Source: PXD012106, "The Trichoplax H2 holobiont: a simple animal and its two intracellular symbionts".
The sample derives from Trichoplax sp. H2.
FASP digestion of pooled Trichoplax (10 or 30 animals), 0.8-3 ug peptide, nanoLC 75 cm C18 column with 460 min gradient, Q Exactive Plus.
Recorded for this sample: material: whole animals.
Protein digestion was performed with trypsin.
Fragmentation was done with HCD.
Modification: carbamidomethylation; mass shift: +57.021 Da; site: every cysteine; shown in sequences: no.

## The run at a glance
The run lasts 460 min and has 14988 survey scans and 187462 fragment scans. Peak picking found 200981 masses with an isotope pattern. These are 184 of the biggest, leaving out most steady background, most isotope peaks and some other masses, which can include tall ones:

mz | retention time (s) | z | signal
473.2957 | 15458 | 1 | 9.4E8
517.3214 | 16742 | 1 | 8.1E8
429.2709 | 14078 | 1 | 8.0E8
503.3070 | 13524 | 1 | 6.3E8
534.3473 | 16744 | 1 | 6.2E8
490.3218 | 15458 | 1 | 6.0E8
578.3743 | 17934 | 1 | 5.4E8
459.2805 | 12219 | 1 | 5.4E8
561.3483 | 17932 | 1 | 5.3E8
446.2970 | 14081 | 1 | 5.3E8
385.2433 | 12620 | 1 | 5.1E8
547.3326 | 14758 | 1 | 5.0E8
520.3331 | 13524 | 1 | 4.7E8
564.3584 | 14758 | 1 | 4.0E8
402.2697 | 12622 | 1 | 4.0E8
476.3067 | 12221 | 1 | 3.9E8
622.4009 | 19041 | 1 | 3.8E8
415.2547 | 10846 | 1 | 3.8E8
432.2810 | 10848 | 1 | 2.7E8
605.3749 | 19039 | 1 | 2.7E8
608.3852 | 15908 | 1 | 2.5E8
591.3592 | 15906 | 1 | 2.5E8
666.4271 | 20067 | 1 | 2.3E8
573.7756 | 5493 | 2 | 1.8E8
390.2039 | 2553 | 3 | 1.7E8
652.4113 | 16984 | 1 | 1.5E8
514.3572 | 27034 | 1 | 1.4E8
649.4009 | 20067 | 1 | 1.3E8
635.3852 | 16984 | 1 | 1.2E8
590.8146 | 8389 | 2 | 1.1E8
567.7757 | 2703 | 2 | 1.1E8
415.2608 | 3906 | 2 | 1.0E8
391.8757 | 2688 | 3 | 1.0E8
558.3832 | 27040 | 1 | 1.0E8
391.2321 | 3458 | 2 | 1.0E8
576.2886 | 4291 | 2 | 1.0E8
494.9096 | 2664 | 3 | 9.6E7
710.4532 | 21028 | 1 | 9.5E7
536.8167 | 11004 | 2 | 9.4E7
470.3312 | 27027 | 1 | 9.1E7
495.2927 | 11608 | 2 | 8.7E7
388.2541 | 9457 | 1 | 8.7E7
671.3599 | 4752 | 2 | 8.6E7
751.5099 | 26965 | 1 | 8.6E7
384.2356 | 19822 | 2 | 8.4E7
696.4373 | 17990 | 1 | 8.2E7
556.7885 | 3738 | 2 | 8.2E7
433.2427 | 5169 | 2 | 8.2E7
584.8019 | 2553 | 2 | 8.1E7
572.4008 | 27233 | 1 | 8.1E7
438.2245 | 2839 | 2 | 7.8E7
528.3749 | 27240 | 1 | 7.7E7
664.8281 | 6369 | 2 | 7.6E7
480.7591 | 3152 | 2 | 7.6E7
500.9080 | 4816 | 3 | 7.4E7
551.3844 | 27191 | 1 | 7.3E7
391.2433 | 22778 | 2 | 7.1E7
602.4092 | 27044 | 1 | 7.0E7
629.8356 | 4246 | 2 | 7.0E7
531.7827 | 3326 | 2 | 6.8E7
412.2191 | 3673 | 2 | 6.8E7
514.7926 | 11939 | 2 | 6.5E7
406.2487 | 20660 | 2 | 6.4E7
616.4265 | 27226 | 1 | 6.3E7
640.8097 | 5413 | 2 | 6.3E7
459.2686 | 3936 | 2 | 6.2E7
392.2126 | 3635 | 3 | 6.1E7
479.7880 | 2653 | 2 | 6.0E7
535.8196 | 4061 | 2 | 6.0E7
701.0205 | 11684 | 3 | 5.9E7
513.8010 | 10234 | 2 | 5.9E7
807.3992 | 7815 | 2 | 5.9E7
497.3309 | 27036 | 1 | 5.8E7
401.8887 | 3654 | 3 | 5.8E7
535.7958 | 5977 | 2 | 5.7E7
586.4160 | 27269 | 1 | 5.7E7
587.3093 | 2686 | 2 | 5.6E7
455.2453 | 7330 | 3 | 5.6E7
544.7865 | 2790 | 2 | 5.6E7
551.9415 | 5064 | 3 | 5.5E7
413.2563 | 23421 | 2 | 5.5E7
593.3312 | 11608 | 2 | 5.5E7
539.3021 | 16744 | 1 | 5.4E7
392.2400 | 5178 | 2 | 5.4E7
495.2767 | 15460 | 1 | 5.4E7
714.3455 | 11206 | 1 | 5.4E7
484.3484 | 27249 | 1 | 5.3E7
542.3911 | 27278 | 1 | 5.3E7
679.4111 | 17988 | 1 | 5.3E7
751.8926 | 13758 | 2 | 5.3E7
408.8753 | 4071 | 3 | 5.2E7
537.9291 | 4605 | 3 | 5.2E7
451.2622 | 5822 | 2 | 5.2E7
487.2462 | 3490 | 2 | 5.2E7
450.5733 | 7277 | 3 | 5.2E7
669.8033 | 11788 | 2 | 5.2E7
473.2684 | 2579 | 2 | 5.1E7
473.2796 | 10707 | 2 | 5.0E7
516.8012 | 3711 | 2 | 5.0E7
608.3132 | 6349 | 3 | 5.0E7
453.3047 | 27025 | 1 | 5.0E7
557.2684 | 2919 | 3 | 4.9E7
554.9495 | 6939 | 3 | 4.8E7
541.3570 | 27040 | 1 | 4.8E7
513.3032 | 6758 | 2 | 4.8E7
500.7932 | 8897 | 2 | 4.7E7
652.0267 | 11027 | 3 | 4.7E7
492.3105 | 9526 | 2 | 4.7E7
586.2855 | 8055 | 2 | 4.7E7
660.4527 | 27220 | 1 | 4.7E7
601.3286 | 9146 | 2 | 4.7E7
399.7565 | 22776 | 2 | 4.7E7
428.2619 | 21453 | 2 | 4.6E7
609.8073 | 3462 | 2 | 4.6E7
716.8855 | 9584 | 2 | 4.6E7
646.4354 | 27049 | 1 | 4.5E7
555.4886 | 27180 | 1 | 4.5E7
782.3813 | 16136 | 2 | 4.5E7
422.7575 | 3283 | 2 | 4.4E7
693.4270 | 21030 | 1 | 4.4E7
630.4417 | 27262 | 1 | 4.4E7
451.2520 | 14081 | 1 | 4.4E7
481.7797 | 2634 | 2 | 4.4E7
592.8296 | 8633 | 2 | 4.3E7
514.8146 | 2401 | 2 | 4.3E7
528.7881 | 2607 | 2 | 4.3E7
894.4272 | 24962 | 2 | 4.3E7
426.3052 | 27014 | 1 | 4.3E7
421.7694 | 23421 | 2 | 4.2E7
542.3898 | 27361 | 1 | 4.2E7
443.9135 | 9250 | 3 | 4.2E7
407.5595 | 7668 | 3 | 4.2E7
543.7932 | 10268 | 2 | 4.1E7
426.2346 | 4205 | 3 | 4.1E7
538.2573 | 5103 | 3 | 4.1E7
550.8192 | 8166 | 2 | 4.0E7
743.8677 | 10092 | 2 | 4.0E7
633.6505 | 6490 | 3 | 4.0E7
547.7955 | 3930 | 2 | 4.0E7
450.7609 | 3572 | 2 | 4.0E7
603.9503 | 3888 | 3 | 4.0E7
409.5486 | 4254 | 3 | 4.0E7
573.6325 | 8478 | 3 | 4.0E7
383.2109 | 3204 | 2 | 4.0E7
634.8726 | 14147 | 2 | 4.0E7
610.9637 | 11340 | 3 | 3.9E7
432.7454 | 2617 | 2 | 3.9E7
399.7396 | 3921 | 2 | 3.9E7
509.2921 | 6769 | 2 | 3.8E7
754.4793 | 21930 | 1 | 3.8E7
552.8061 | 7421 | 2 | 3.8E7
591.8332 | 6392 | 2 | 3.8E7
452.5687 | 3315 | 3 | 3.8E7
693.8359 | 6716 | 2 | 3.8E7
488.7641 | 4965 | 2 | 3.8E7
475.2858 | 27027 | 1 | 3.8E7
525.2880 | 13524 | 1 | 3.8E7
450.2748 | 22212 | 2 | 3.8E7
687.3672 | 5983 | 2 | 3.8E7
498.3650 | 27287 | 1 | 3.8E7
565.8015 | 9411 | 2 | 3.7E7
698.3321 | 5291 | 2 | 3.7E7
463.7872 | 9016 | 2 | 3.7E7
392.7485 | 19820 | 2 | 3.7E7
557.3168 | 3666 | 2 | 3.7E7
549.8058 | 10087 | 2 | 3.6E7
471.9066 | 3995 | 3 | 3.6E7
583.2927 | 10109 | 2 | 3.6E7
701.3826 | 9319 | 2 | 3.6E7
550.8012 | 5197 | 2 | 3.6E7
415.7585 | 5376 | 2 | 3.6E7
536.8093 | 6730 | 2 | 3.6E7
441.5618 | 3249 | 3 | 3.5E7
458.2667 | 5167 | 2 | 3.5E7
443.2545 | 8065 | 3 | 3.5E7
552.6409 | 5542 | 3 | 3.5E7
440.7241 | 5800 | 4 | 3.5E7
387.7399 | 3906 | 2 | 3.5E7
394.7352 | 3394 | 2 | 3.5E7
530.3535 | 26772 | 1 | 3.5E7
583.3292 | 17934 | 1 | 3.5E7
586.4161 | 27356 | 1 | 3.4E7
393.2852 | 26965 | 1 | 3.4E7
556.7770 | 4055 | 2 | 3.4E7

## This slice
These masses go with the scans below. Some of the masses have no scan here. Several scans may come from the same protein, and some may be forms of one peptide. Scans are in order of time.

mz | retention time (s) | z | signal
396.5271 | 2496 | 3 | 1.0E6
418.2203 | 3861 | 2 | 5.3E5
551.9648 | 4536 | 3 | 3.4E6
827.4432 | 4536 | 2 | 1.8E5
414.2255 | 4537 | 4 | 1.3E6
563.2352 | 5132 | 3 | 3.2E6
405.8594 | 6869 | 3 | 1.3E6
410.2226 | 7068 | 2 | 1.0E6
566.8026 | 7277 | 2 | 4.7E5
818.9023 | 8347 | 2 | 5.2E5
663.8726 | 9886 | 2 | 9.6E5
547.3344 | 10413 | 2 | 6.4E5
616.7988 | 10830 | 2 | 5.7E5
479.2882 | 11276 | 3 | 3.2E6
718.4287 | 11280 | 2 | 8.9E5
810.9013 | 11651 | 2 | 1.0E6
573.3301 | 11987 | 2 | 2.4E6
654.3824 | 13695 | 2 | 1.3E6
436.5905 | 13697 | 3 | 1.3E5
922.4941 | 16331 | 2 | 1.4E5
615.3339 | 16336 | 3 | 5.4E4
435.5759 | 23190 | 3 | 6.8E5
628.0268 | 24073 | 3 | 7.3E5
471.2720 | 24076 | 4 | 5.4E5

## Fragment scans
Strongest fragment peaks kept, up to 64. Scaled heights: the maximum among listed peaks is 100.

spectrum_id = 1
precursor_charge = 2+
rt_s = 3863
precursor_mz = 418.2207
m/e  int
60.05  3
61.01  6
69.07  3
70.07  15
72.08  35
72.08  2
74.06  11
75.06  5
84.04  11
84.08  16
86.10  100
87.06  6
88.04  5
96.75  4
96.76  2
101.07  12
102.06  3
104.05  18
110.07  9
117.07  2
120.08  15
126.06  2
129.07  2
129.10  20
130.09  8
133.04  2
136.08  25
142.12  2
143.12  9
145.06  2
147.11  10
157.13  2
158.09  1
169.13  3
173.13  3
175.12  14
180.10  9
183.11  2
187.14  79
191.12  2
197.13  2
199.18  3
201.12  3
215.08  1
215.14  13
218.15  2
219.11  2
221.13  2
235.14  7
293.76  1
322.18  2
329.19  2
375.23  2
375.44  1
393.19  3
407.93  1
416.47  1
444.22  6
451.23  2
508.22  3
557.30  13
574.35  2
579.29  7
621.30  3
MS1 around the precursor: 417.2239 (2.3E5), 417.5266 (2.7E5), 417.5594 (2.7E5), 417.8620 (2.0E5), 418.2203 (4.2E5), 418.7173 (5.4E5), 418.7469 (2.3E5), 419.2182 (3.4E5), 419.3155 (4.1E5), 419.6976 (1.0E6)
Possible sequences: {"TIIDAM(+15.99)R": "95%"}
Protein: Glycerol-3-phosphate dehydrogenase [NAD(+)] (TRIADDRAFT_38307, B3S8R2, Trichoplax adhaerens)
Fragment ions: 86.10 = imm(L/I); 187.14 = a2; 104.05 = imm(M); 175.12 = y1; 557.30 = y5-64; 215.14 = b2; 74.06 = a1; 444.22 = y4-64; 88.04 = imm(D); 393.19 = y3; 508.22 = y4; 621.30 = y5; 197.13 = b2-18; 329.19 = y3-64; 158.09 = y1-17

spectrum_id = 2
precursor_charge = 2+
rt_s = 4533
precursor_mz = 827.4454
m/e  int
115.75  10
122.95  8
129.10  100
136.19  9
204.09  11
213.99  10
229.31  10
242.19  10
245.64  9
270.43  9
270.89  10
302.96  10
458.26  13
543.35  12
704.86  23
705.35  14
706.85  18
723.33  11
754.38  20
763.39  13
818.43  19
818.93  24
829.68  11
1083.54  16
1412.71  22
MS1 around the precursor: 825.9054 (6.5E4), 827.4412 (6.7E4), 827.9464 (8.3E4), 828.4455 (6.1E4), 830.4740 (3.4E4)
Possible sequences: {"KLSEIINTEHENVK": "90%"}
Protein: Glycerol-3-phosphate dehydrogenase [NAD(+)] (TRIADDRAFT_38307, B3S8R2, Trichoplax adhaerens)
Fragment ions: 129.10 = y1-18; 818.93 = prec-17^2; 704.86 = b12^2; 1412.71 = y12; 754.38 = b13^2; 818.43 = prec-18^2; 706.85 = y12^2; 1083.54 = y9; 458.26 = b4; 763.39 = y13^2; 242.19 = b2

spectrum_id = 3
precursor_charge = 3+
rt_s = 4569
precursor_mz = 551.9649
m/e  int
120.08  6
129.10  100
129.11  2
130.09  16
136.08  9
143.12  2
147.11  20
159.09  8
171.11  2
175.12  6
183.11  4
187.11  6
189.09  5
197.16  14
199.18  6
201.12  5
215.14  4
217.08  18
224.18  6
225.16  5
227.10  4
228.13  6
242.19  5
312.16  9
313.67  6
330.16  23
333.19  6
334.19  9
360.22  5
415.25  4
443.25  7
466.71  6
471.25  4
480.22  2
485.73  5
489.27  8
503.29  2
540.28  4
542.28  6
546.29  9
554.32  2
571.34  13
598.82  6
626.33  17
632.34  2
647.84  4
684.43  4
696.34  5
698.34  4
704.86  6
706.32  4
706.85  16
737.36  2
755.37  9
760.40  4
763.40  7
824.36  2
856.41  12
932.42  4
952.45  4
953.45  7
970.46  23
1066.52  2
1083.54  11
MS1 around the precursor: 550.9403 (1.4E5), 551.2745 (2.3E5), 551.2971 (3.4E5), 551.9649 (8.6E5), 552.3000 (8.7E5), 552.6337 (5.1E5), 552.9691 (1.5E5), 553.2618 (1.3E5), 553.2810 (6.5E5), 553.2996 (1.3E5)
The same neutral mass as scan 2, in a different charge state. Recurring here: scan 2's b2, b12^2, y9, y12^2 and y13^2.
Possible sequences: {"KLSEIINTEHENVK": "99%"}
Protein: Glycerol-3-phosphate dehydrogenase [NAD(+)] (TRIADDRAFT_38307, B3S8R2, Trichoplax adhaerens)
Fragment ions: 129.10 = y1-18; 330.16 = int(LSE); 970.46 = y8; 147.11 = y1; 217.08 = int(SE); 626.33 = y5; 130.09 = y1-17; 706.85 = y12^2; 571.34 = b5; 856.41 = y7; 1083.54 = y9; 546.29 = prec-17^3; 312.16 = int(LSE-18); 755.37 = y6; 489.27 = y4; 443.25 = int(LSEI); 763.40 = y13^2; 313.67 = y5^2; 542.28 = y9^2; 704.86 = b12^2; 224.18 = b2-18; 598.82 = y10^2; 228.13 = int(IN); 485.73 = y8^2; 242.19 = b2; 201.12 = int(LS); 225.16 = b2-17; 189.09 = int(SE-28); 360.22 = y3; 696.34 = b12-17^2; 952.45 = y8-18; 183.11 = int(LS-18); 647.84 = b11^2; 471.25 = y4-18; 698.34 = y12-17^2; 684.43 = b6; 480.22 = int(HENV); 554.32 = b5-17; 1066.52 = y9-17; 737.36 = y6-18

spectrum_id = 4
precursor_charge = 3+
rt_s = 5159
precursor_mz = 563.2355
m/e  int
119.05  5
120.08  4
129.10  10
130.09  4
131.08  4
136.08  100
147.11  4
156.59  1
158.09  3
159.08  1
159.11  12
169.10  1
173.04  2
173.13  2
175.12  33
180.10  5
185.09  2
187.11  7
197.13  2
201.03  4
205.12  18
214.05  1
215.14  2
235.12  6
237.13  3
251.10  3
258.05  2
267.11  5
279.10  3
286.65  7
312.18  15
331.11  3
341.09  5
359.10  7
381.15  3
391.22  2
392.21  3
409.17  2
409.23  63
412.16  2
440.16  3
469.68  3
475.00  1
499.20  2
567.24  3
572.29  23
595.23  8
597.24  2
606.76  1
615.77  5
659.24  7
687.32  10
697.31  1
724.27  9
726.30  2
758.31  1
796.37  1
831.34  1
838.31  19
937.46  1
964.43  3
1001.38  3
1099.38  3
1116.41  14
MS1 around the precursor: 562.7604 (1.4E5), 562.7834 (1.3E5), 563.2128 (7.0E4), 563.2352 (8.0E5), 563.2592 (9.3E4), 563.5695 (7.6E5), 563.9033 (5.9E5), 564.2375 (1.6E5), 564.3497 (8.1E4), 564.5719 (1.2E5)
Possible sequences: no confident match

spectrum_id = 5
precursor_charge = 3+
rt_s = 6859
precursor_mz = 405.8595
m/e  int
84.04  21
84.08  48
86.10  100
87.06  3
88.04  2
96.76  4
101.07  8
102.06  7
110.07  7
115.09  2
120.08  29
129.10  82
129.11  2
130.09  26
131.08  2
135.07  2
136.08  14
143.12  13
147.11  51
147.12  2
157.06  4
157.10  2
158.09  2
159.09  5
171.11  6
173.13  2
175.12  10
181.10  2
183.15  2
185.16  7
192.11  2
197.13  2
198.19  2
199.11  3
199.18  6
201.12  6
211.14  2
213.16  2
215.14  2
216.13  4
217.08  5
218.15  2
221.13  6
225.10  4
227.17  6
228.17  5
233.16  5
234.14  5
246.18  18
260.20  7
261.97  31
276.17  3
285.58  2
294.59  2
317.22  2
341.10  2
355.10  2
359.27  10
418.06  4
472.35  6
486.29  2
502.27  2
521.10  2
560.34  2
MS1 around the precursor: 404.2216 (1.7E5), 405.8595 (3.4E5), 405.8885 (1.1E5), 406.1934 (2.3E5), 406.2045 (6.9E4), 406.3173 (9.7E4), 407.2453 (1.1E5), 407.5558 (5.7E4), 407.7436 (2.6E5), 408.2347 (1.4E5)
Possible sequences: none found

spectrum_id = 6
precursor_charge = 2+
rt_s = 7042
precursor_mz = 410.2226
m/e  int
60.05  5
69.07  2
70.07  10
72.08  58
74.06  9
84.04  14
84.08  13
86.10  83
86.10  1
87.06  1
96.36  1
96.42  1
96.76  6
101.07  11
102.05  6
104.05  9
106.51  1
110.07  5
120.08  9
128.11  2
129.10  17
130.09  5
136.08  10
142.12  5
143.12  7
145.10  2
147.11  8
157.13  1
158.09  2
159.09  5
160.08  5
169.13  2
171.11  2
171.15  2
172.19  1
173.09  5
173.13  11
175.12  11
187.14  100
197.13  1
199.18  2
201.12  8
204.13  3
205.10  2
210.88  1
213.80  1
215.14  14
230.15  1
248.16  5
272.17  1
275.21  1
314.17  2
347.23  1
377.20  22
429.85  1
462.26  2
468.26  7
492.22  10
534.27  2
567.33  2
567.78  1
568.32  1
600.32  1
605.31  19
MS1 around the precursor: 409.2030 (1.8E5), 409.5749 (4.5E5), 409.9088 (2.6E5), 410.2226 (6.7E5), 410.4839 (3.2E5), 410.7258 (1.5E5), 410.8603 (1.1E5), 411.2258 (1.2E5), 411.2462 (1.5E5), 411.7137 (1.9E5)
Compared with scan 1, this peptide measures about 16.00 Da lighter. Recurring here: scan 1's b2 and y1. Shifted by that mass: scan 1's y3 to 377.20, y4 to 492.22, y5 to 605.31.
Possible sequences: {"TIIDAMR": "95%"}
Protein: Glycerol-3-phosphate dehydrogenase [NAD(+)] (TRIADDRAFT_38307, B3S8R2, Trichoplax adhaerens)
Fragment ions: 187.14 = a2; 86.10 = imm(L/I); 377.20 = y3; 605.31 = y5; 215.14 = b2; 175.12 = y1; 492.22 = y4; 104.05 = imm(M); 74.06 = a1; 158.09 = y1-17; 197.13 = b2-18
Apparently also in the isolation window: DRPVVVVDVTK [z=3] - 147.11 = y1; 248.16 = y2; 347.23 = y3; 462.26 = y4; 468.26 = b4; 567.33 = b5

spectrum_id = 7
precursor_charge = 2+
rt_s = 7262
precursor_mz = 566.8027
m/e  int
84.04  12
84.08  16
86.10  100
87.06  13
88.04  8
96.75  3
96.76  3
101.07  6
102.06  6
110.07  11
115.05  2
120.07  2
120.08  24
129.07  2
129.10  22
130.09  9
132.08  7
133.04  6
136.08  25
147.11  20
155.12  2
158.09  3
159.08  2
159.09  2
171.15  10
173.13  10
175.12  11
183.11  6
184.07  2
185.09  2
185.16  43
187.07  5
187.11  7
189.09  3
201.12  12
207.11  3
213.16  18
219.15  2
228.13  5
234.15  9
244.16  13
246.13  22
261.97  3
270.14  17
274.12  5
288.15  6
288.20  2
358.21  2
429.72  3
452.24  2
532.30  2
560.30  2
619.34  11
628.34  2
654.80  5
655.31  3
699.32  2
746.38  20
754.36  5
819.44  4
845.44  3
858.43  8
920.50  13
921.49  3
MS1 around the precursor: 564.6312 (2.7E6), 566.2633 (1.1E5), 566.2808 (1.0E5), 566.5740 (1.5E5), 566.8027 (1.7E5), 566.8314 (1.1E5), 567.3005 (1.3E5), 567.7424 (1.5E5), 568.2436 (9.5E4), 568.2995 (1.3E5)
Possible sequences: {"SSLVWTTNPK": "95%"}
Protein: Ubiquinone biosynthesis monooxygenase COQ6, mitochondrial (TRIADDRAFT_33826, B3SDE9, Trichoplax adhaerens)
Fragment ions: 86.10 = imm(L/I); 129.10 = y1-18; 147.11 = y1; 746.38 = y6; 270.14 = b3-18; 84.08 = imm(K-17); 244.16 = y2; 87.06 = imm(N); 130.09 = y1-17; 288.15 = b3; 845.44 = y7; 159.09 = imm(W); 560.30 = y5; 358.21 = y3

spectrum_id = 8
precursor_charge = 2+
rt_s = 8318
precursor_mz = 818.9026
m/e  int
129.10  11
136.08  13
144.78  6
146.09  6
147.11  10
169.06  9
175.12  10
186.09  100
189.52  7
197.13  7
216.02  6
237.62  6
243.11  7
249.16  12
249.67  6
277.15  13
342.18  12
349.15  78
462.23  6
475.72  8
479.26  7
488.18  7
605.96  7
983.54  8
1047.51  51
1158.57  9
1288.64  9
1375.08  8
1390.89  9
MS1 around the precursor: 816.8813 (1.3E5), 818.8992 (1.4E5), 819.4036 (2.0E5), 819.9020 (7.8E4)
Possible sequences: {"GQYLQGPLTAM(+15.99)EANK": "90%"}
Protein: Glycerol-3-phosphate dehydrogenase [NAD(+)] (TRIADDRAFT_38307, B3S8R2, Trichoplax adhaerens)
Fragment ions: 186.09 = b2; 349.15 = b3; 1047.51 = y10; 136.08 = imm(Y); 277.15 = int(YL); 249.16 = int(YL-28); 129.10 = y1-18; 147.11 = y1; 169.06 = b2-17; 1158.57 = b11-18; 1288.64 = y12; 462.23 = b4

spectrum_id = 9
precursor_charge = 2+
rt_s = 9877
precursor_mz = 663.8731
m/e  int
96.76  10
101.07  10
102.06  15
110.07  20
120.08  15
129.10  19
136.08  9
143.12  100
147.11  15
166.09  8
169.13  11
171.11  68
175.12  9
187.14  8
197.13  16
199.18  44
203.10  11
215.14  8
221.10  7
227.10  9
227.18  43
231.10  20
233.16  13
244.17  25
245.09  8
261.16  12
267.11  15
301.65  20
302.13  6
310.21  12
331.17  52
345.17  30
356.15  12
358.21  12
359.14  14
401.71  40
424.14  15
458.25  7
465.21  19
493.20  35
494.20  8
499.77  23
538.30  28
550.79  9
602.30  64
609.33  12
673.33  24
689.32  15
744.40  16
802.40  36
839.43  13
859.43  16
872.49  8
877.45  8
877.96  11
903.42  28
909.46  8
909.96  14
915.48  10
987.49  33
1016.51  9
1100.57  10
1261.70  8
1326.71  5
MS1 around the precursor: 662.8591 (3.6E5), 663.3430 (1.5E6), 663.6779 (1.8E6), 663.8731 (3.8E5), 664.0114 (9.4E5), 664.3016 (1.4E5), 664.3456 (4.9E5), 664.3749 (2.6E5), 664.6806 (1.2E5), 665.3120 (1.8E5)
Possible sequences: {"LLIGADGPQSSIR": "90%"}
Protein: Ubiquinone biosynthesis monooxygenase COQ6, mitochondrial (TRIADDRAFT_33826, B3SDE9, Trichoplax adhaerens)
Fragment ions: 199.18 = a2; 227.18 = b2; 987.49 = y10; 859.43 = y8; 744.40 = y7; 358.21 = y3-17; 1100.57 = y11; 101.07 = imm(Q); 175.12 = y1; 550.79 = y11^2

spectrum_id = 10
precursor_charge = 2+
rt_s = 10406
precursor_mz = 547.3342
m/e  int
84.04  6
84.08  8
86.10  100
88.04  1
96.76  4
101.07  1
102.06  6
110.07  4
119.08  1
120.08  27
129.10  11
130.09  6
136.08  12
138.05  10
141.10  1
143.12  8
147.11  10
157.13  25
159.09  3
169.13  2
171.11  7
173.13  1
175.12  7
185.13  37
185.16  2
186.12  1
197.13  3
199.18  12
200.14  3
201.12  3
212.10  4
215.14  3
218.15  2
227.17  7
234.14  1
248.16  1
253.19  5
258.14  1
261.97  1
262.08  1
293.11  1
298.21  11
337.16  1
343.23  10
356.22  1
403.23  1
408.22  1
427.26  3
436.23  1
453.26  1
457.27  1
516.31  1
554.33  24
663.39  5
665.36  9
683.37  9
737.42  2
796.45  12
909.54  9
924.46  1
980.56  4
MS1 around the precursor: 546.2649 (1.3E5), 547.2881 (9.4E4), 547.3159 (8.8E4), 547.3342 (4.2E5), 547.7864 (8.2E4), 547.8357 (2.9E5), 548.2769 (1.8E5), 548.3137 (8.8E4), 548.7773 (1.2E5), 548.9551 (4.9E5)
Possible sequences: {"IALLEPNPVK": "99%"}
Protein: Ubiquinone biosynthesis monooxygenase COQ6, mitochondrial (TRIADDRAFT_33826, B3SDE9, Trichoplax adhaerens)
Fragment ions: 86.10 = imm(L/I); 185.13 = b2; 157.13 = a2; 554.33 = y5; 199.18 = int(LL-28); 796.45 = y7; 129.10 = y1-18; 298.21 = b3; 343.23 = y3; 147.11 = y1; 683.37 = y6; 909.54 = y8; 665.36 = y6-18; 84.08 = imm(K-17); 227.17 = int(LL); 84.04 = imm(E-18); 130.09 = y1-17; 102.06 = imm(E); 212.10 = int(PN); 427.26 = int(ALLE); 197.13 = int(PV); 169.13 = int(PV-28); 356.22 = int(LLE); 408.22 = int(PNPV); 457.27 = y4

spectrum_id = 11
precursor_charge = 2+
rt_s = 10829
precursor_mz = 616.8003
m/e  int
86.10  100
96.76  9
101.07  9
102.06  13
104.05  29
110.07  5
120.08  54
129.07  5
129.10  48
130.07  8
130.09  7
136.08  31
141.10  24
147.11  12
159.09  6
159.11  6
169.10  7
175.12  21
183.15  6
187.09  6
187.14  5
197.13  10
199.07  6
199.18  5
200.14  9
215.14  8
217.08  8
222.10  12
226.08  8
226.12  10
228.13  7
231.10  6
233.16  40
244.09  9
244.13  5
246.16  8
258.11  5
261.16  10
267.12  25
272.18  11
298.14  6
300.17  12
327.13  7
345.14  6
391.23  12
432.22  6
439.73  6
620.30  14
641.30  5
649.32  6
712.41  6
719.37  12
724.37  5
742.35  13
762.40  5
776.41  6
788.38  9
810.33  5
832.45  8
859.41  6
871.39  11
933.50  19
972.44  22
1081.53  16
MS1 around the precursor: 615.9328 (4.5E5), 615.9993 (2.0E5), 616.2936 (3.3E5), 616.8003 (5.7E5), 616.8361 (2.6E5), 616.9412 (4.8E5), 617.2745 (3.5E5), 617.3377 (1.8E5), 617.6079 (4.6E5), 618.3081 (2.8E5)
Possible sequences: {"FITEFYGEAR": "99%"}
Protein: Glycerol-3-phosphate dehydrogenase [NAD(+)] (TRIADDRAFT_38307, B3S8R2, Trichoplax adhaerens)
Fragment ions: 86.10 = imm(L/I); 120.08 = imm(F); 233.16 = a2; 136.08 = imm(Y); 972.44 = y8; 175.12 = y1; 620.30 = b5-18; 102.06 = imm(E); 742.35 = y6; 871.39 = y7; 261.16 = b2; 197.13 = int(IT-18); 246.16 = y2; 215.14 = int(IT); 432.22 = y4; 231.10 = int(TE); 187.14 = int(IT-28); 258.11 = int(GEA)

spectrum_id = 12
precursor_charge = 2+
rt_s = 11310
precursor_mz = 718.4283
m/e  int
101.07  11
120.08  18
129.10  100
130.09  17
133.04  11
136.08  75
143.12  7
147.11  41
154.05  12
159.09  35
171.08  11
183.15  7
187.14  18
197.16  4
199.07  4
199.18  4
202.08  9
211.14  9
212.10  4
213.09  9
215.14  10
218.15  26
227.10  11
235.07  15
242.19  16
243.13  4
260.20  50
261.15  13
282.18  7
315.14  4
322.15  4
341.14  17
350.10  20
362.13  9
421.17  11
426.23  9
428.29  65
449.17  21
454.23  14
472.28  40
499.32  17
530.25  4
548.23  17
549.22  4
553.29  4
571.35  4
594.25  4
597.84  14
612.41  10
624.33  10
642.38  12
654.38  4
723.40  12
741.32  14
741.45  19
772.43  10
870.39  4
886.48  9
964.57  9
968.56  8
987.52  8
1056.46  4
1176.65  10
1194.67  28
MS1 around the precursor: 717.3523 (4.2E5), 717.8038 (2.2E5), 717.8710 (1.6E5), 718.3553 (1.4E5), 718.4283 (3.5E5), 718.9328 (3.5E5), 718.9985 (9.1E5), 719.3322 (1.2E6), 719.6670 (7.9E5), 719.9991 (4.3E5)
Possible sequences: {"KLPENIVAVPDIK": "99%"}
Protein: Glycerol-3-phosphate dehydrogenase [NAD(+)] (TRIADDRAFT_38307, B3S8R2, Trichoplax adhaerens)
Fragment ions: 129.10 = y1-18; 260.20 = y2; 147.11 = y1; 472.28 = y4; 1194.67 = y11; 741.45 = y7; 130.09 = y1-17; 341.14 = int(PEN); 242.19 = b2; 454.23 = int(LPEN); 597.84 = y11^2; 642.38 = y6; 1176.65 = b11; 624.33 = int(PENIVA); 964.57 = b9; 654.38 = y12^2; 553.29 = int(PENIV); 571.35 = y5
Apparently also in the isolation window: SM(+15.99)DVVSNASCTTNCLAPLAK [z=3] - 218.15 = y2; 235.07 = b2; 350.10 = b3; 428.29 = y4; 449.17 = b4; 499.32 = y5; 548.23 = b5; 612.41 = y6; 772.43 = y7; 886.48 = y8

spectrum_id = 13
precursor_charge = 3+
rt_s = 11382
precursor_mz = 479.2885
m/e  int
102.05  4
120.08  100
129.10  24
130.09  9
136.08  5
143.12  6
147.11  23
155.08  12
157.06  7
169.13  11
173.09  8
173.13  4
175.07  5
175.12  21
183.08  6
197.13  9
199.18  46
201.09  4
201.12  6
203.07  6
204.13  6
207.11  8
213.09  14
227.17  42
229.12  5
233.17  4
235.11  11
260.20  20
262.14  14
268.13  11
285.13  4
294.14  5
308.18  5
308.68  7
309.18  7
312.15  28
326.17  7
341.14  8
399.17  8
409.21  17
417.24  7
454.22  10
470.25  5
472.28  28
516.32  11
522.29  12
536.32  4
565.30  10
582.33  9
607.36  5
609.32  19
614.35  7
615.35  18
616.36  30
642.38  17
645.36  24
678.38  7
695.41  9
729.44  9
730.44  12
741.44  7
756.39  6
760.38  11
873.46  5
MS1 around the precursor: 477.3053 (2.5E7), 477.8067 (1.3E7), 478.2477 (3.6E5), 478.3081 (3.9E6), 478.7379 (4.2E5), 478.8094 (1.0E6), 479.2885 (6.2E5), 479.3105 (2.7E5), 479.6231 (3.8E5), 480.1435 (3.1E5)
The same neutral mass as scan 12, in a different charge state. The peaks in common include scan 12's y1, y2, y4, y6 and y7.
Possible sequences: {"KLPENIVAVPDIK": "99%"}
Protein: Glycerol-3-phosphate dehydrogenase [NAD(+)] (TRIADDRAFT_38307, B3S8R2, Trichoplax adhaerens)
Fragment ions: 472.28 = y4; 129.10 = y1-18; 147.11 = y1; 260.20 = y2; 642.38 = y6; 565.30 = b5-17; 582.33 = b5; 695.41 = b6; 130.09 = y1-17; 741.44 = y7; 678.38 = b6-17; 102.05 = imm(E)

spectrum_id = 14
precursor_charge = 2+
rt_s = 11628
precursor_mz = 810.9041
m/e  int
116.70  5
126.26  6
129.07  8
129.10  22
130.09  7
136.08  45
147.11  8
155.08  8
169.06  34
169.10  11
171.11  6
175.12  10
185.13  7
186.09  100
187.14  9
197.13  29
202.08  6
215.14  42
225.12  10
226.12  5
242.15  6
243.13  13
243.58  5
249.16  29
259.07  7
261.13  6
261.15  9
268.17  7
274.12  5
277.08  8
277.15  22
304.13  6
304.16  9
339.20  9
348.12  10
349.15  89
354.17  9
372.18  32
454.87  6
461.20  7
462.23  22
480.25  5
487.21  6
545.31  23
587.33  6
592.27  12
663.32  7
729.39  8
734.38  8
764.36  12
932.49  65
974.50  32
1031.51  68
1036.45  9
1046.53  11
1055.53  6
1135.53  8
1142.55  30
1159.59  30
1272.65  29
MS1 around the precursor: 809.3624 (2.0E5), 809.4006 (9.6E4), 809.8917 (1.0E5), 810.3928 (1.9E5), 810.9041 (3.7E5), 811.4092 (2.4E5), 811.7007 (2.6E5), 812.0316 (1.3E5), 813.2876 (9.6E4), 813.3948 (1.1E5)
Relative to scan 8, this peptide measures about 16.00 Da lighter. Shared peaks include that scan's b2, b3, b4 and y1. Shifted by that mass: that scan's y10 to 1031.51, y12 to 1272.65.
Possible sequences: {"GQYLQGPLTAMEANK": "98%"}
Protein: Glycerol-3-phosphate dehydrogenase [NAD(+)] (TRIADDRAFT_38307, B3S8R2, Trichoplax adhaerens)
Fragment ions: 186.09 = b2; 349.15 = b3; 1031.51 = y10; 136.08 = imm(Y); 215.14 = int(LT); 169.06 = b2-17; 974.50 = y9; 1142.55 = b11-18; 1272.65 = y12; 249.16 = int(YL-28); 197.13 = int(LT-18); 129.10 = y1-18; 462.23 = b4; 277.15 = int(YL); 592.27 = y5; 764.36 = y7; 187.14 = int(LT-28); 261.15 = y2; 147.11 = y1; 155.08 = int(GP); 268.17 = int(GPL); 663.32 = y6; 130.09 = y1-17; 242.15 = int(LQ)

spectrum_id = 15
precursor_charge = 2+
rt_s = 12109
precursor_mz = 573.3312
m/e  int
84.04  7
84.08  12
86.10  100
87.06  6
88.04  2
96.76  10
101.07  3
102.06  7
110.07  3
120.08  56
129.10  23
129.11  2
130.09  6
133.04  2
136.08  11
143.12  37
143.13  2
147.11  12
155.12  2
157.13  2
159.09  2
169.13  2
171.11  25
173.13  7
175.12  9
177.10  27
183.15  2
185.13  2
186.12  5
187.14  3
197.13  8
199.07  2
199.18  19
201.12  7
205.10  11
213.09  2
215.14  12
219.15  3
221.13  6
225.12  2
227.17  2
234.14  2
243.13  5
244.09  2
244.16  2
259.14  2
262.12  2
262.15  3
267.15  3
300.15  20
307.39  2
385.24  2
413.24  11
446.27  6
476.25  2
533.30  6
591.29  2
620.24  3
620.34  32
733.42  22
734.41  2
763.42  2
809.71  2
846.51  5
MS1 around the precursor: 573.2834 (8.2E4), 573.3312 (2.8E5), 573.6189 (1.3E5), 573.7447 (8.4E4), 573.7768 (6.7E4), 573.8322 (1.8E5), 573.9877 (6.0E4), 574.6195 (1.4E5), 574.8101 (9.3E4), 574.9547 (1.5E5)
Possible sequences: {"GIELISSAISR": "99%"}
Protein: Glycerol-3-phosphate dehydrogenase [NAD(+)] (TRIADDRAFT_38307, B3S8R2, Trichoplax adhaerens)
Fragment ions: 86.10 = imm(L/I); 143.12 = a2; 620.34 = y6; 171.11 = b2; 733.42 = y7; 300.15 = b3; 199.18 = int(LI-28); 215.14 = int(IE-28); 413.24 = b4; 175.12 = y1; 201.12 = int(IS); 102.06 = imm(E); 173.13 = int(IS-28); 84.04 = imm(E-18); 533.30 = y5; 446.27 = y4; 846.51 = y8; 243.13 = int(IE); 262.15 = y2; 185.13 = int(AI); 157.13 = int(AI-28); 227.17 = int(LI); 225.12 = int(IE-18); 385.24 = a4

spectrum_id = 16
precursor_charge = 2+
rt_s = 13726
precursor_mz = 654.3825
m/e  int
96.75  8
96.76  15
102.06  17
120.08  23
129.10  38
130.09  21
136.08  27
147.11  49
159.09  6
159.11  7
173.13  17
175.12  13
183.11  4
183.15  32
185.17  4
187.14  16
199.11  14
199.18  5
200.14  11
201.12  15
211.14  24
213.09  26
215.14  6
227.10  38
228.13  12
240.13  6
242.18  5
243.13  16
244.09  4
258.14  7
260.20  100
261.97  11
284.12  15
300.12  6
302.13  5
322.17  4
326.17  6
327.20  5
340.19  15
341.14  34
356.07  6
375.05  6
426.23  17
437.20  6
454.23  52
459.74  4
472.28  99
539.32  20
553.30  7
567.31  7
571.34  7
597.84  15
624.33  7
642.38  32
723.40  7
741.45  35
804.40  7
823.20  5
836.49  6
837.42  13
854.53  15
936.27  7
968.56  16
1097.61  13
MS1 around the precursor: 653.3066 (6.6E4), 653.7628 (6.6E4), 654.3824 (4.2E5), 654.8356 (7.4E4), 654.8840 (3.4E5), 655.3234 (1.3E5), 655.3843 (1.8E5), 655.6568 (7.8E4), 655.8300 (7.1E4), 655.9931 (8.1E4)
Against scan 12, this peptide measures about 128.09 Da lighter. Shared peaks include that scan's y1, y2, y4, y5, y6, y7 and y11^2. Shifted by that mass: that scan's b9 to 836.49 (b8 here).
Possible sequences: {"LPENIVAVPDIK": "99%"}
Protein: Glycerol-3-phosphate dehydrogenase [NAD(+)] (TRIADDRAFT_38307, B3S8R2, Trichoplax adhaerens)
Fragment ions: 260.20 = y2; 472.28 = y4; 454.23 = b4; 147.11 = y1; 129.10 = y1-18; 227.10 = int(PE); 741.45 = y7; 341.14 = int(PEN); 642.38 = y6; 183.15 = a2; 213.09 = int(PD); 211.14 = b2; 130.09 = y1-17; 539.32 = a5; 102.06 = imm(E); 426.23 = a4; 968.56 = y9; 340.19 = b3; 597.84 = y11^2; 854.53 = y8; 199.11 = int(PE-28); 1097.61 = y10; 228.13 = int(NI); 200.14 = int(NI-28); 553.30 = int(PENIV); 571.34 = y5; 567.31 = b5; 624.33 = int(PENIVA); 437.20 = b4-17; 326.17 = int(PDI); 836.49 = b8; 242.18 = y2-18; 322.17 = b3-18; 244.09 = int(EN)

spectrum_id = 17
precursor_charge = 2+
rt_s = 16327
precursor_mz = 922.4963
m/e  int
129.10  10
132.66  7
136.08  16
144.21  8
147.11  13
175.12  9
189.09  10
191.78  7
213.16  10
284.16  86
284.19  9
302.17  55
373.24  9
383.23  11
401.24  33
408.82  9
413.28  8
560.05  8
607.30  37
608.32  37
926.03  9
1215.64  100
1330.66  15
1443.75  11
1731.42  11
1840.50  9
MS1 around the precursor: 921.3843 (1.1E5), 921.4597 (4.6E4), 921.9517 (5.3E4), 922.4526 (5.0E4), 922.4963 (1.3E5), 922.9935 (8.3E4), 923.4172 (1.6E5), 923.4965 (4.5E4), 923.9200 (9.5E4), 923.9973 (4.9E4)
Possible sequences: {"TSIVLDPQTVELCGALK": "90%"}
Protein: Glycerol-3-phosphate dehydrogenase [NAD(+)] (TRIADDRAFT_38307, B3S8R2, Trichoplax adhaerens)
Fragment ions: 1215.64 = y11; 284.16 = b3-18; 302.17 = b3; 608.32 = y11^2; 401.24 = b4; 1330.66 = y12; 147.11 = y1; 1443.75 = y13; 383.23 = b4-18; 129.10 = y1-18; 189.09 = b2; 213.16 = int(IV); 373.24 = a4

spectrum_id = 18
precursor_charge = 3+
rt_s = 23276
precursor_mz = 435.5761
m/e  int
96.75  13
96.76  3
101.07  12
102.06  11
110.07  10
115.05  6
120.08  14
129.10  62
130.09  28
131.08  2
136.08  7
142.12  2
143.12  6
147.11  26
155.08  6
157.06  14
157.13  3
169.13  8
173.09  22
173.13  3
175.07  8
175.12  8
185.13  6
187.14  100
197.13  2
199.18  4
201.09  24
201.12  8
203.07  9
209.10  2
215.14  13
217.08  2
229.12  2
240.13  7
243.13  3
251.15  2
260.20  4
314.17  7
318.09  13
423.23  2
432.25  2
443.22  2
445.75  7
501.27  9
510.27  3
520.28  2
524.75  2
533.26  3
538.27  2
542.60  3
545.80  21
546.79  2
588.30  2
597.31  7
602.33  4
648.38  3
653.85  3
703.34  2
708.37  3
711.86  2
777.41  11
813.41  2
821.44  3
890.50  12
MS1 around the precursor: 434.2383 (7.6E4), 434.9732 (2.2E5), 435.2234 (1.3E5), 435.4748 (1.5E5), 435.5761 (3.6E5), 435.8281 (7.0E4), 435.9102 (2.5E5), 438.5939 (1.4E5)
Possible sequences: {"TLAELEKEMLK": "99%"}
Protein: Glycerol-3-phosphate dehydrogenase [NAD(+)] (TRIADDRAFT_38307, B3S8R2, Trichoplax adhaerens)
Fragment ions: 187.14 = a2; 129.10 = y1-18; 130.09 = y1-17; 147.11 = y1; 201.09 = int(AE); 173.09 = int(AE-28); 545.80 = y9^2; 215.14 = b2; 890.50 = y7; 777.41 = y6; 102.06 = imm(E); 501.27 = y8-18^2; 445.75 = y7^2; 314.17 = int(LAE); 185.13 = int(LA); 602.33 = y10^2; 260.20 = y2; 648.38 = y5; 510.27 = y8^2; 243.13 = int(EL); 157.13 = int(LA-28); 520.28 = y4; 197.13 = b2-18

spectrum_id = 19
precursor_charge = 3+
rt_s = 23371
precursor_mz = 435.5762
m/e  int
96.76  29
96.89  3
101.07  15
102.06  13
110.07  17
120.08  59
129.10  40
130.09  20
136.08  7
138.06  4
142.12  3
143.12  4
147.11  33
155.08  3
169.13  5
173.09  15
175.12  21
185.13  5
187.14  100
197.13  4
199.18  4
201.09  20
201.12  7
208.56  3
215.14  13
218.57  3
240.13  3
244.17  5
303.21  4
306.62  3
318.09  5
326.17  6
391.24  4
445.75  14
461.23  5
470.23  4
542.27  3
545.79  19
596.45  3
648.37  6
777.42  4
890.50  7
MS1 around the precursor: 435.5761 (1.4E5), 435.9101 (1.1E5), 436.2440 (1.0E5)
Same precursor as scan 18, but 2 min later. Shared peaks include that scan's b2, y1, y5, y6, y7, y7^2 and y9^2.
Possible sequences: {"TLAELEKEMLK": "99%"}
Protein: Glycerol-3-phosphate dehydrogenase [NAD(+)] (TRIADDRAFT_38307, B3S8R2, Trichoplax adhaerens)
Fragment ions: 187.14 = a2; 129.10 = y1-18; 147.11 = y1; 201.09 = int(AE); 130.09 = y1-17; 545.79 = y9^2; 173.09 = int(AE-28); 445.75 = y7^2; 215.14 = b2; 102.06 = imm(E); 890.50 = y7; 648.37 = y5; 185.13 = int(LA); 777.42 = y6; 197.13 = b2-18; 391.24 = y3

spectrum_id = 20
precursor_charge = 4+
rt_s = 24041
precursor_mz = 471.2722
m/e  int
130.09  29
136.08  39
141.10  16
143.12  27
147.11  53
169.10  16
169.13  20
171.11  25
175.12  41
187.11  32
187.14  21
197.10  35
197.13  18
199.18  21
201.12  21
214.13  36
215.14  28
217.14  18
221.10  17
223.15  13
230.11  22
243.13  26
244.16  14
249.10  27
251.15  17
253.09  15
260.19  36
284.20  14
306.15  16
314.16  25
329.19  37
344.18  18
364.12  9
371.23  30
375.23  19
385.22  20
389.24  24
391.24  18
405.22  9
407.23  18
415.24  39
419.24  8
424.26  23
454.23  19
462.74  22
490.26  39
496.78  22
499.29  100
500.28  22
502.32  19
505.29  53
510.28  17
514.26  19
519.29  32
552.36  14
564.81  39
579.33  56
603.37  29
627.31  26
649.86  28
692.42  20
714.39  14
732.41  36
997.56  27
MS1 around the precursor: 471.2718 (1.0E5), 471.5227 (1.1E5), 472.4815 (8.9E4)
Possible sequences: {"GRPLKDEQLLETLEIK": "99%"}
Protein: 3-oxo-5-alpha-steroid 4-dehydrogenase C-terminal domain-containing protein (TRIADDRAFT_29423, B3S4S8, Trichoplax adhaerens)
Fragment ions: 147.11 = y1; 732.41 = y6; 260.19 = y2; 214.13 = b2; 197.10 = b2-17; 519.29 = b9^2; 371.23 = y3-18; 603.37 = y5; 130.09 = y1-17; 389.24 = y3; 424.26 = b4; 462.74 = b8^2; 502.32 = y4; 454.23 = b8-17^2; 344.18 = int(LET); 510.28 = b9-18^2; 714.39 = y6-18; 552.36 = b5

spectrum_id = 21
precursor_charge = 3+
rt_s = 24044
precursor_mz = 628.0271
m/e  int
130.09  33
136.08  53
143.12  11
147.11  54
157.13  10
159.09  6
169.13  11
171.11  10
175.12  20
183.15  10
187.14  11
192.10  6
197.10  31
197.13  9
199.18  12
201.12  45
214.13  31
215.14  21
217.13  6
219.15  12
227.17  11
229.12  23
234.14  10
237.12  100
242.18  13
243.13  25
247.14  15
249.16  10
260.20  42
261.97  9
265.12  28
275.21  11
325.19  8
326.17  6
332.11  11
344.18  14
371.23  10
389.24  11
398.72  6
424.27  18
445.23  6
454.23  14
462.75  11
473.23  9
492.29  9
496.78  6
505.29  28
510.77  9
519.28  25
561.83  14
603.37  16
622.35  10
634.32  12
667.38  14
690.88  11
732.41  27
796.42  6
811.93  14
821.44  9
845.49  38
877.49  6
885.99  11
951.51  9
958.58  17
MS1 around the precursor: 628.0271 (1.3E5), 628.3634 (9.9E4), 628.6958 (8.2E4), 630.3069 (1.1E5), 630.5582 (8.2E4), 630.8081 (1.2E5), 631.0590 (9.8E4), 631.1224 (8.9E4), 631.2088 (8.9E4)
Same neutral mass as scan 20, at another charge and at about the same time. The peaks in common include that scan's b4, b8^2, b9^2, y1, y2, y3, y5 and y6.
Possible sequences: {"GRPLKDEQLLETLEIK": "99%"}
Protein: 3-oxo-5-alpha-steroid 4-dehydrogenase C-terminal domain-containing protein (TRIADDRAFT_29423, B3S4S8, Trichoplax adhaerens)
Fragment ions: 147.11 = y1; 260.20 = y2; 845.49 = y7; 130.09 = y1-17; 214.13 = b2; 197.10 = b2-17; 732.41 = y6; 243.13 = int(LE); 519.28 = b9^2; 215.14 = int(TL); 424.27 = b4; 958.58 = y8; 603.37 = y5; 454.23 = b8-17^2; 811.93 = b14^2; 344.18 = int(LET); 667.38 = b6; 242.18 = y2-18; 199.18 = int(LL-28); 462.75 = b8^2; 227.17 = int(LL); 389.24 = y3; 187.14 = int(TL-28); 690.88 = b12^2; 622.35 = prec-17^3; 371.23 = y3-18; 197.13 = int(TL-18); 510.77 = b9-17^2; 325.19 = b6-18^2; 796.42 = b7; 326.17 = int(LET-18); 398.72 = b7^2

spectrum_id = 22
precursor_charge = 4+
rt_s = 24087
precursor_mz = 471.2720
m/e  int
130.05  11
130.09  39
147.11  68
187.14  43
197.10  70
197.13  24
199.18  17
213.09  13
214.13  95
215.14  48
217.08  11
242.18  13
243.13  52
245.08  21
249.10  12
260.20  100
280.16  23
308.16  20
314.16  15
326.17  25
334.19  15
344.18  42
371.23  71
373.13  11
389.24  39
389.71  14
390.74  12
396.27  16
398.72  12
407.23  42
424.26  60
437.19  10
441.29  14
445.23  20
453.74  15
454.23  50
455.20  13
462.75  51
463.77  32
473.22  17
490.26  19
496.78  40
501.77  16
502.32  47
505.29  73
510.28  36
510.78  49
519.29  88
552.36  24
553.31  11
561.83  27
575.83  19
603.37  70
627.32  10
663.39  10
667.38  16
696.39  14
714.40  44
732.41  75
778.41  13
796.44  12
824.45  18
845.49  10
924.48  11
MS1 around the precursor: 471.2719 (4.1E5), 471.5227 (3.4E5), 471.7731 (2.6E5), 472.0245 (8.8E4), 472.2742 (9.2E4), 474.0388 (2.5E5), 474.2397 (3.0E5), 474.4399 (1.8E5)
The same neutral mass as scan 21, in a different charge state. Shared peaks include that scan's b8^2, b9^2, y1, y2, y3, y5, y6 and y7.
Possible sequences: {"GRPLKDEQLLETLEIK": "99%"}
Protein: 3-oxo-5-alpha-steroid 4-dehydrogenase C-terminal domain-containing protein (TRIADDRAFT_29423, B3S4S8, Trichoplax adhaerens)
Fragment ions: 260.20 = y2; 214.13 = b2; 519.29 = b9^2; 732.41 = y6; 371.23 = y3-18; 197.10 = b2-17; 603.37 = y5; 147.11 = y1; 424.26 = b4; 243.13 = int(LE); 462.75 = b8^2; 454.23 = b8-17^2; 510.78 = b9-17^2; 215.14 = int(TL); 502.32 = y4; 714.40 = y6-18; 187.14 = int(TL-28); 344.18 = int(LET); 130.09 = y1-17; 389.24 = y3; 510.28 = b9-18^2; 326.17 = int(LET-18); 552.36 = b5; 197.13 = int(TL-18); 245.08 = int(DE); 575.83 = b10^2; 473.22 = int(ETLE); 396.27 = a4; 667.38 = b6; 334.19 = b6^2; 453.74 = b8-18^2; 389.71 = b7-18^2; 778.41 = b7-18; 242.18 = y2-18; 398.72 = b7^2; 373.13 = int(DEQ); 217.08 = int(DE-28); 924.48 = b8; 845.49 = y7

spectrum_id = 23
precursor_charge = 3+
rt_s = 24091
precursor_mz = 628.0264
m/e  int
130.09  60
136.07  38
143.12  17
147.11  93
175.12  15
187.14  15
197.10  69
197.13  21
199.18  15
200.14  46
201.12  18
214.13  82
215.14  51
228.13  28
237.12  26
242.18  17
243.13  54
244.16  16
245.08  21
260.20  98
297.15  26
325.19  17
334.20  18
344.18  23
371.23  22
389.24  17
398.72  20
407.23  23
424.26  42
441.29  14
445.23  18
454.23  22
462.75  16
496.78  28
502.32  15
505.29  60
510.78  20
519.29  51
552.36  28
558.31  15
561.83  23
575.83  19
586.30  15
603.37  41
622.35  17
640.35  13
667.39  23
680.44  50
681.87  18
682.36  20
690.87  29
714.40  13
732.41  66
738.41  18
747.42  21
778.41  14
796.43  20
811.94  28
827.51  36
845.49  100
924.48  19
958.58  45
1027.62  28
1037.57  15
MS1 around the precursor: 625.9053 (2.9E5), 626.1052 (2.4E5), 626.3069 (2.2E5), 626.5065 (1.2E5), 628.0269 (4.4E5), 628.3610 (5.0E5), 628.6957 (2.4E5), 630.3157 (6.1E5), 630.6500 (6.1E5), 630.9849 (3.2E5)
The same neutral mass as scan 22, at another charge and at about the same time. The peaks in common include that scan's b10^2, y1, y2, y3, y4, y5, y6 and y7.
Possible sequences: {"GRPLKDEQLLETLEIK": "99%"}
Protein: 3-oxo-5-alpha-steroid 4-dehydrogenase C-terminal domain-containing protein (TRIADDRAFT_29423, B3S4S8, Trichoplax adhaerens)
Fragment ions: 845.49 = y7; 260.20 = y2; 147.11 = y1; 214.13 = b2; 197.10 = b2-17; 732.41 = y6; 130.09 = y1-17; 243.13 = int(LE); 215.14 = int(TL); 519.29 = b9^2; 958.58 = y8; 424.26 = b4; 603.37 = y5; 690.87 = b12^2; 552.36 = b5; 811.94 = b14^2; 344.18 = int(LET); 667.39 = b6; 371.23 = y3-18; 454.23 = b8-17^2; 197.13 = int(TL-18); 747.42 = b13^2; 245.08 = int(DE); 796.43 = b7; 682.36 = b12-17^2; 398.72 = b7^2; 510.78 = b9-17^2; 924.48 = b8; 575.83 = b10^2; 334.20 = b6^2; 681.87 = b12-18^2; 738.41 = b13-18^2; 389.24 = y3; 242.18 = y2-18; 325.19 = b6-18^2; 622.35 = prec-17^3; 462.75 = b8^2; 187.14 = int(TL-28); 502.32 = y4; 1037.57 = b9; 778.41 = b7-18; 640.35 = b11^2; 714.40 = y6-18

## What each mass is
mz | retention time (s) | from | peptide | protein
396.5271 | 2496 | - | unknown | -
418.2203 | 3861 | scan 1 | TIIDAM(+15.99)R | Glycerol-3-phosphate dehydrogenase [NAD(+)] (B3S8R2)
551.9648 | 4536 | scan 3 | KLSEIINTEHENVK | Glycerol-3-phosphate dehydrogenase [NAD(+)] (B3S8R2)
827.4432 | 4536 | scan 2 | KLSEIINTEHENVK | Glycerol-3-phosphate dehydrogenase [NAD(+)] (B3S8R2)
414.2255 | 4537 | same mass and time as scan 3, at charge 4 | KLSEIINTEHENVK | Glycerol-3-phosphate dehydrogenase [NAD(+)] (B3S8R2)
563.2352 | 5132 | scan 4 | unknown | -
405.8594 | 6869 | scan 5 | unknown | -
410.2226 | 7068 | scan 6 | TIIDAMR | Glycerol-3-phosphate dehydrogenase [NAD(+)] (B3S8R2)
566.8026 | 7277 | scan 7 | SSLVWTTNPK | Ubiquinone biosynthesis monooxygenase COQ6, mitochondrial (B3SDE9)
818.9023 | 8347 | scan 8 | GQYLQGPLTAM(+15.99)EANK | Glycerol-3-phosphate dehydrogenase [NAD(+)] (B3S8R2)
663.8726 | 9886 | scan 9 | LLIGADGPQSSIR | Ubiquinone biosynthesis monooxygenase COQ6, mitochondrial (B3SDE9)
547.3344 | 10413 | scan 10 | IALLEPNPVK | Ubiquinone biosynthesis monooxygenase COQ6, mitochondrial (B3SDE9)
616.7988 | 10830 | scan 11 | FITEFYGEAR | Glycerol-3-phosphate dehydrogenase [NAD(+)] (B3S8R2)
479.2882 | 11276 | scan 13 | KLPENIVAVPDIK | Glycerol-3-phosphate dehydrogenase [NAD(+)] (B3S8R2)
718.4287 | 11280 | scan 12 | KLPENIVAVPDIK | Glycerol-3-phosphate dehydrogenase [NAD(+)] (B3S8R2)
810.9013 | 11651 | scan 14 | GQYLQGPLTAMEANK | Glycerol-3-phosphate dehydrogenase [NAD(+)] (B3S8R2)
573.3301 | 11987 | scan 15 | GIELISSAISR | Glycerol-3-phosphate dehydrogenase [NAD(+)] (B3S8R2)
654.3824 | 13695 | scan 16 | LPENIVAVPDIK | Glycerol-3-phosphate dehydrogenase [NAD(+)] (B3S8R2)
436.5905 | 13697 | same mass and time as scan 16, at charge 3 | LPENIVAVPDIK | Glycerol-3-phosphate dehydrogenase [NAD(+)] (B3S8R2)
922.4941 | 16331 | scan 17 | TSIVLDPQTVELCGALK | Glycerol-3-phosphate dehydrogenase [NAD(+)] (B3S8R2)
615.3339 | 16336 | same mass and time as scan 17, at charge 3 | TSIVLDPQTVELCGALK | Glycerol-3-phosphate dehydrogenase [NAD(+)] (B3S8R2)
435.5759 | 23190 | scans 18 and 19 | TLAELEKEMLK | Glycerol-3-phosphate dehydrogenase [NAD(+)] (B3S8R2)
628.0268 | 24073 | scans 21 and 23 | GRPLKDEQLLETLEIK | 3-oxo-5-alpha-steroid 4-dehydrogenase C-terminal domain-containing protein (B3S4S8)
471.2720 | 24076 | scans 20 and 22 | GRPLKDEQLLETLEIK | 3-oxo-5-alpha-steroid 4-dehydrogenase C-terminal domain-containing protein (B3S4S8)

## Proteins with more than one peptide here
- Scans 1, 2, 3, 6, 8, 11, 12, 13, 14, 15, 16, 17, 18 and 19: 9 peptides of Glycerol-3-phosphate dehydrogenase [NAD(+)] (TRIADDRAFT_38307, B3S8R2, Trichoplax adhaerens). These scans cover residues 50-63, 69-81, 129-139, 189-205, 239-248, 283-308 and 337-343 of its 351 residues.
- Scans 7, 9 and 10: 3 peptides of Ubiquinone biosynthesis monooxygenase COQ6, mitochondrial (TRIADDRAFT_33826, B3SDE9, Trichoplax adhaerens). These scans cover residues 64-73, 199-211 and 263-272 of its 465 residues.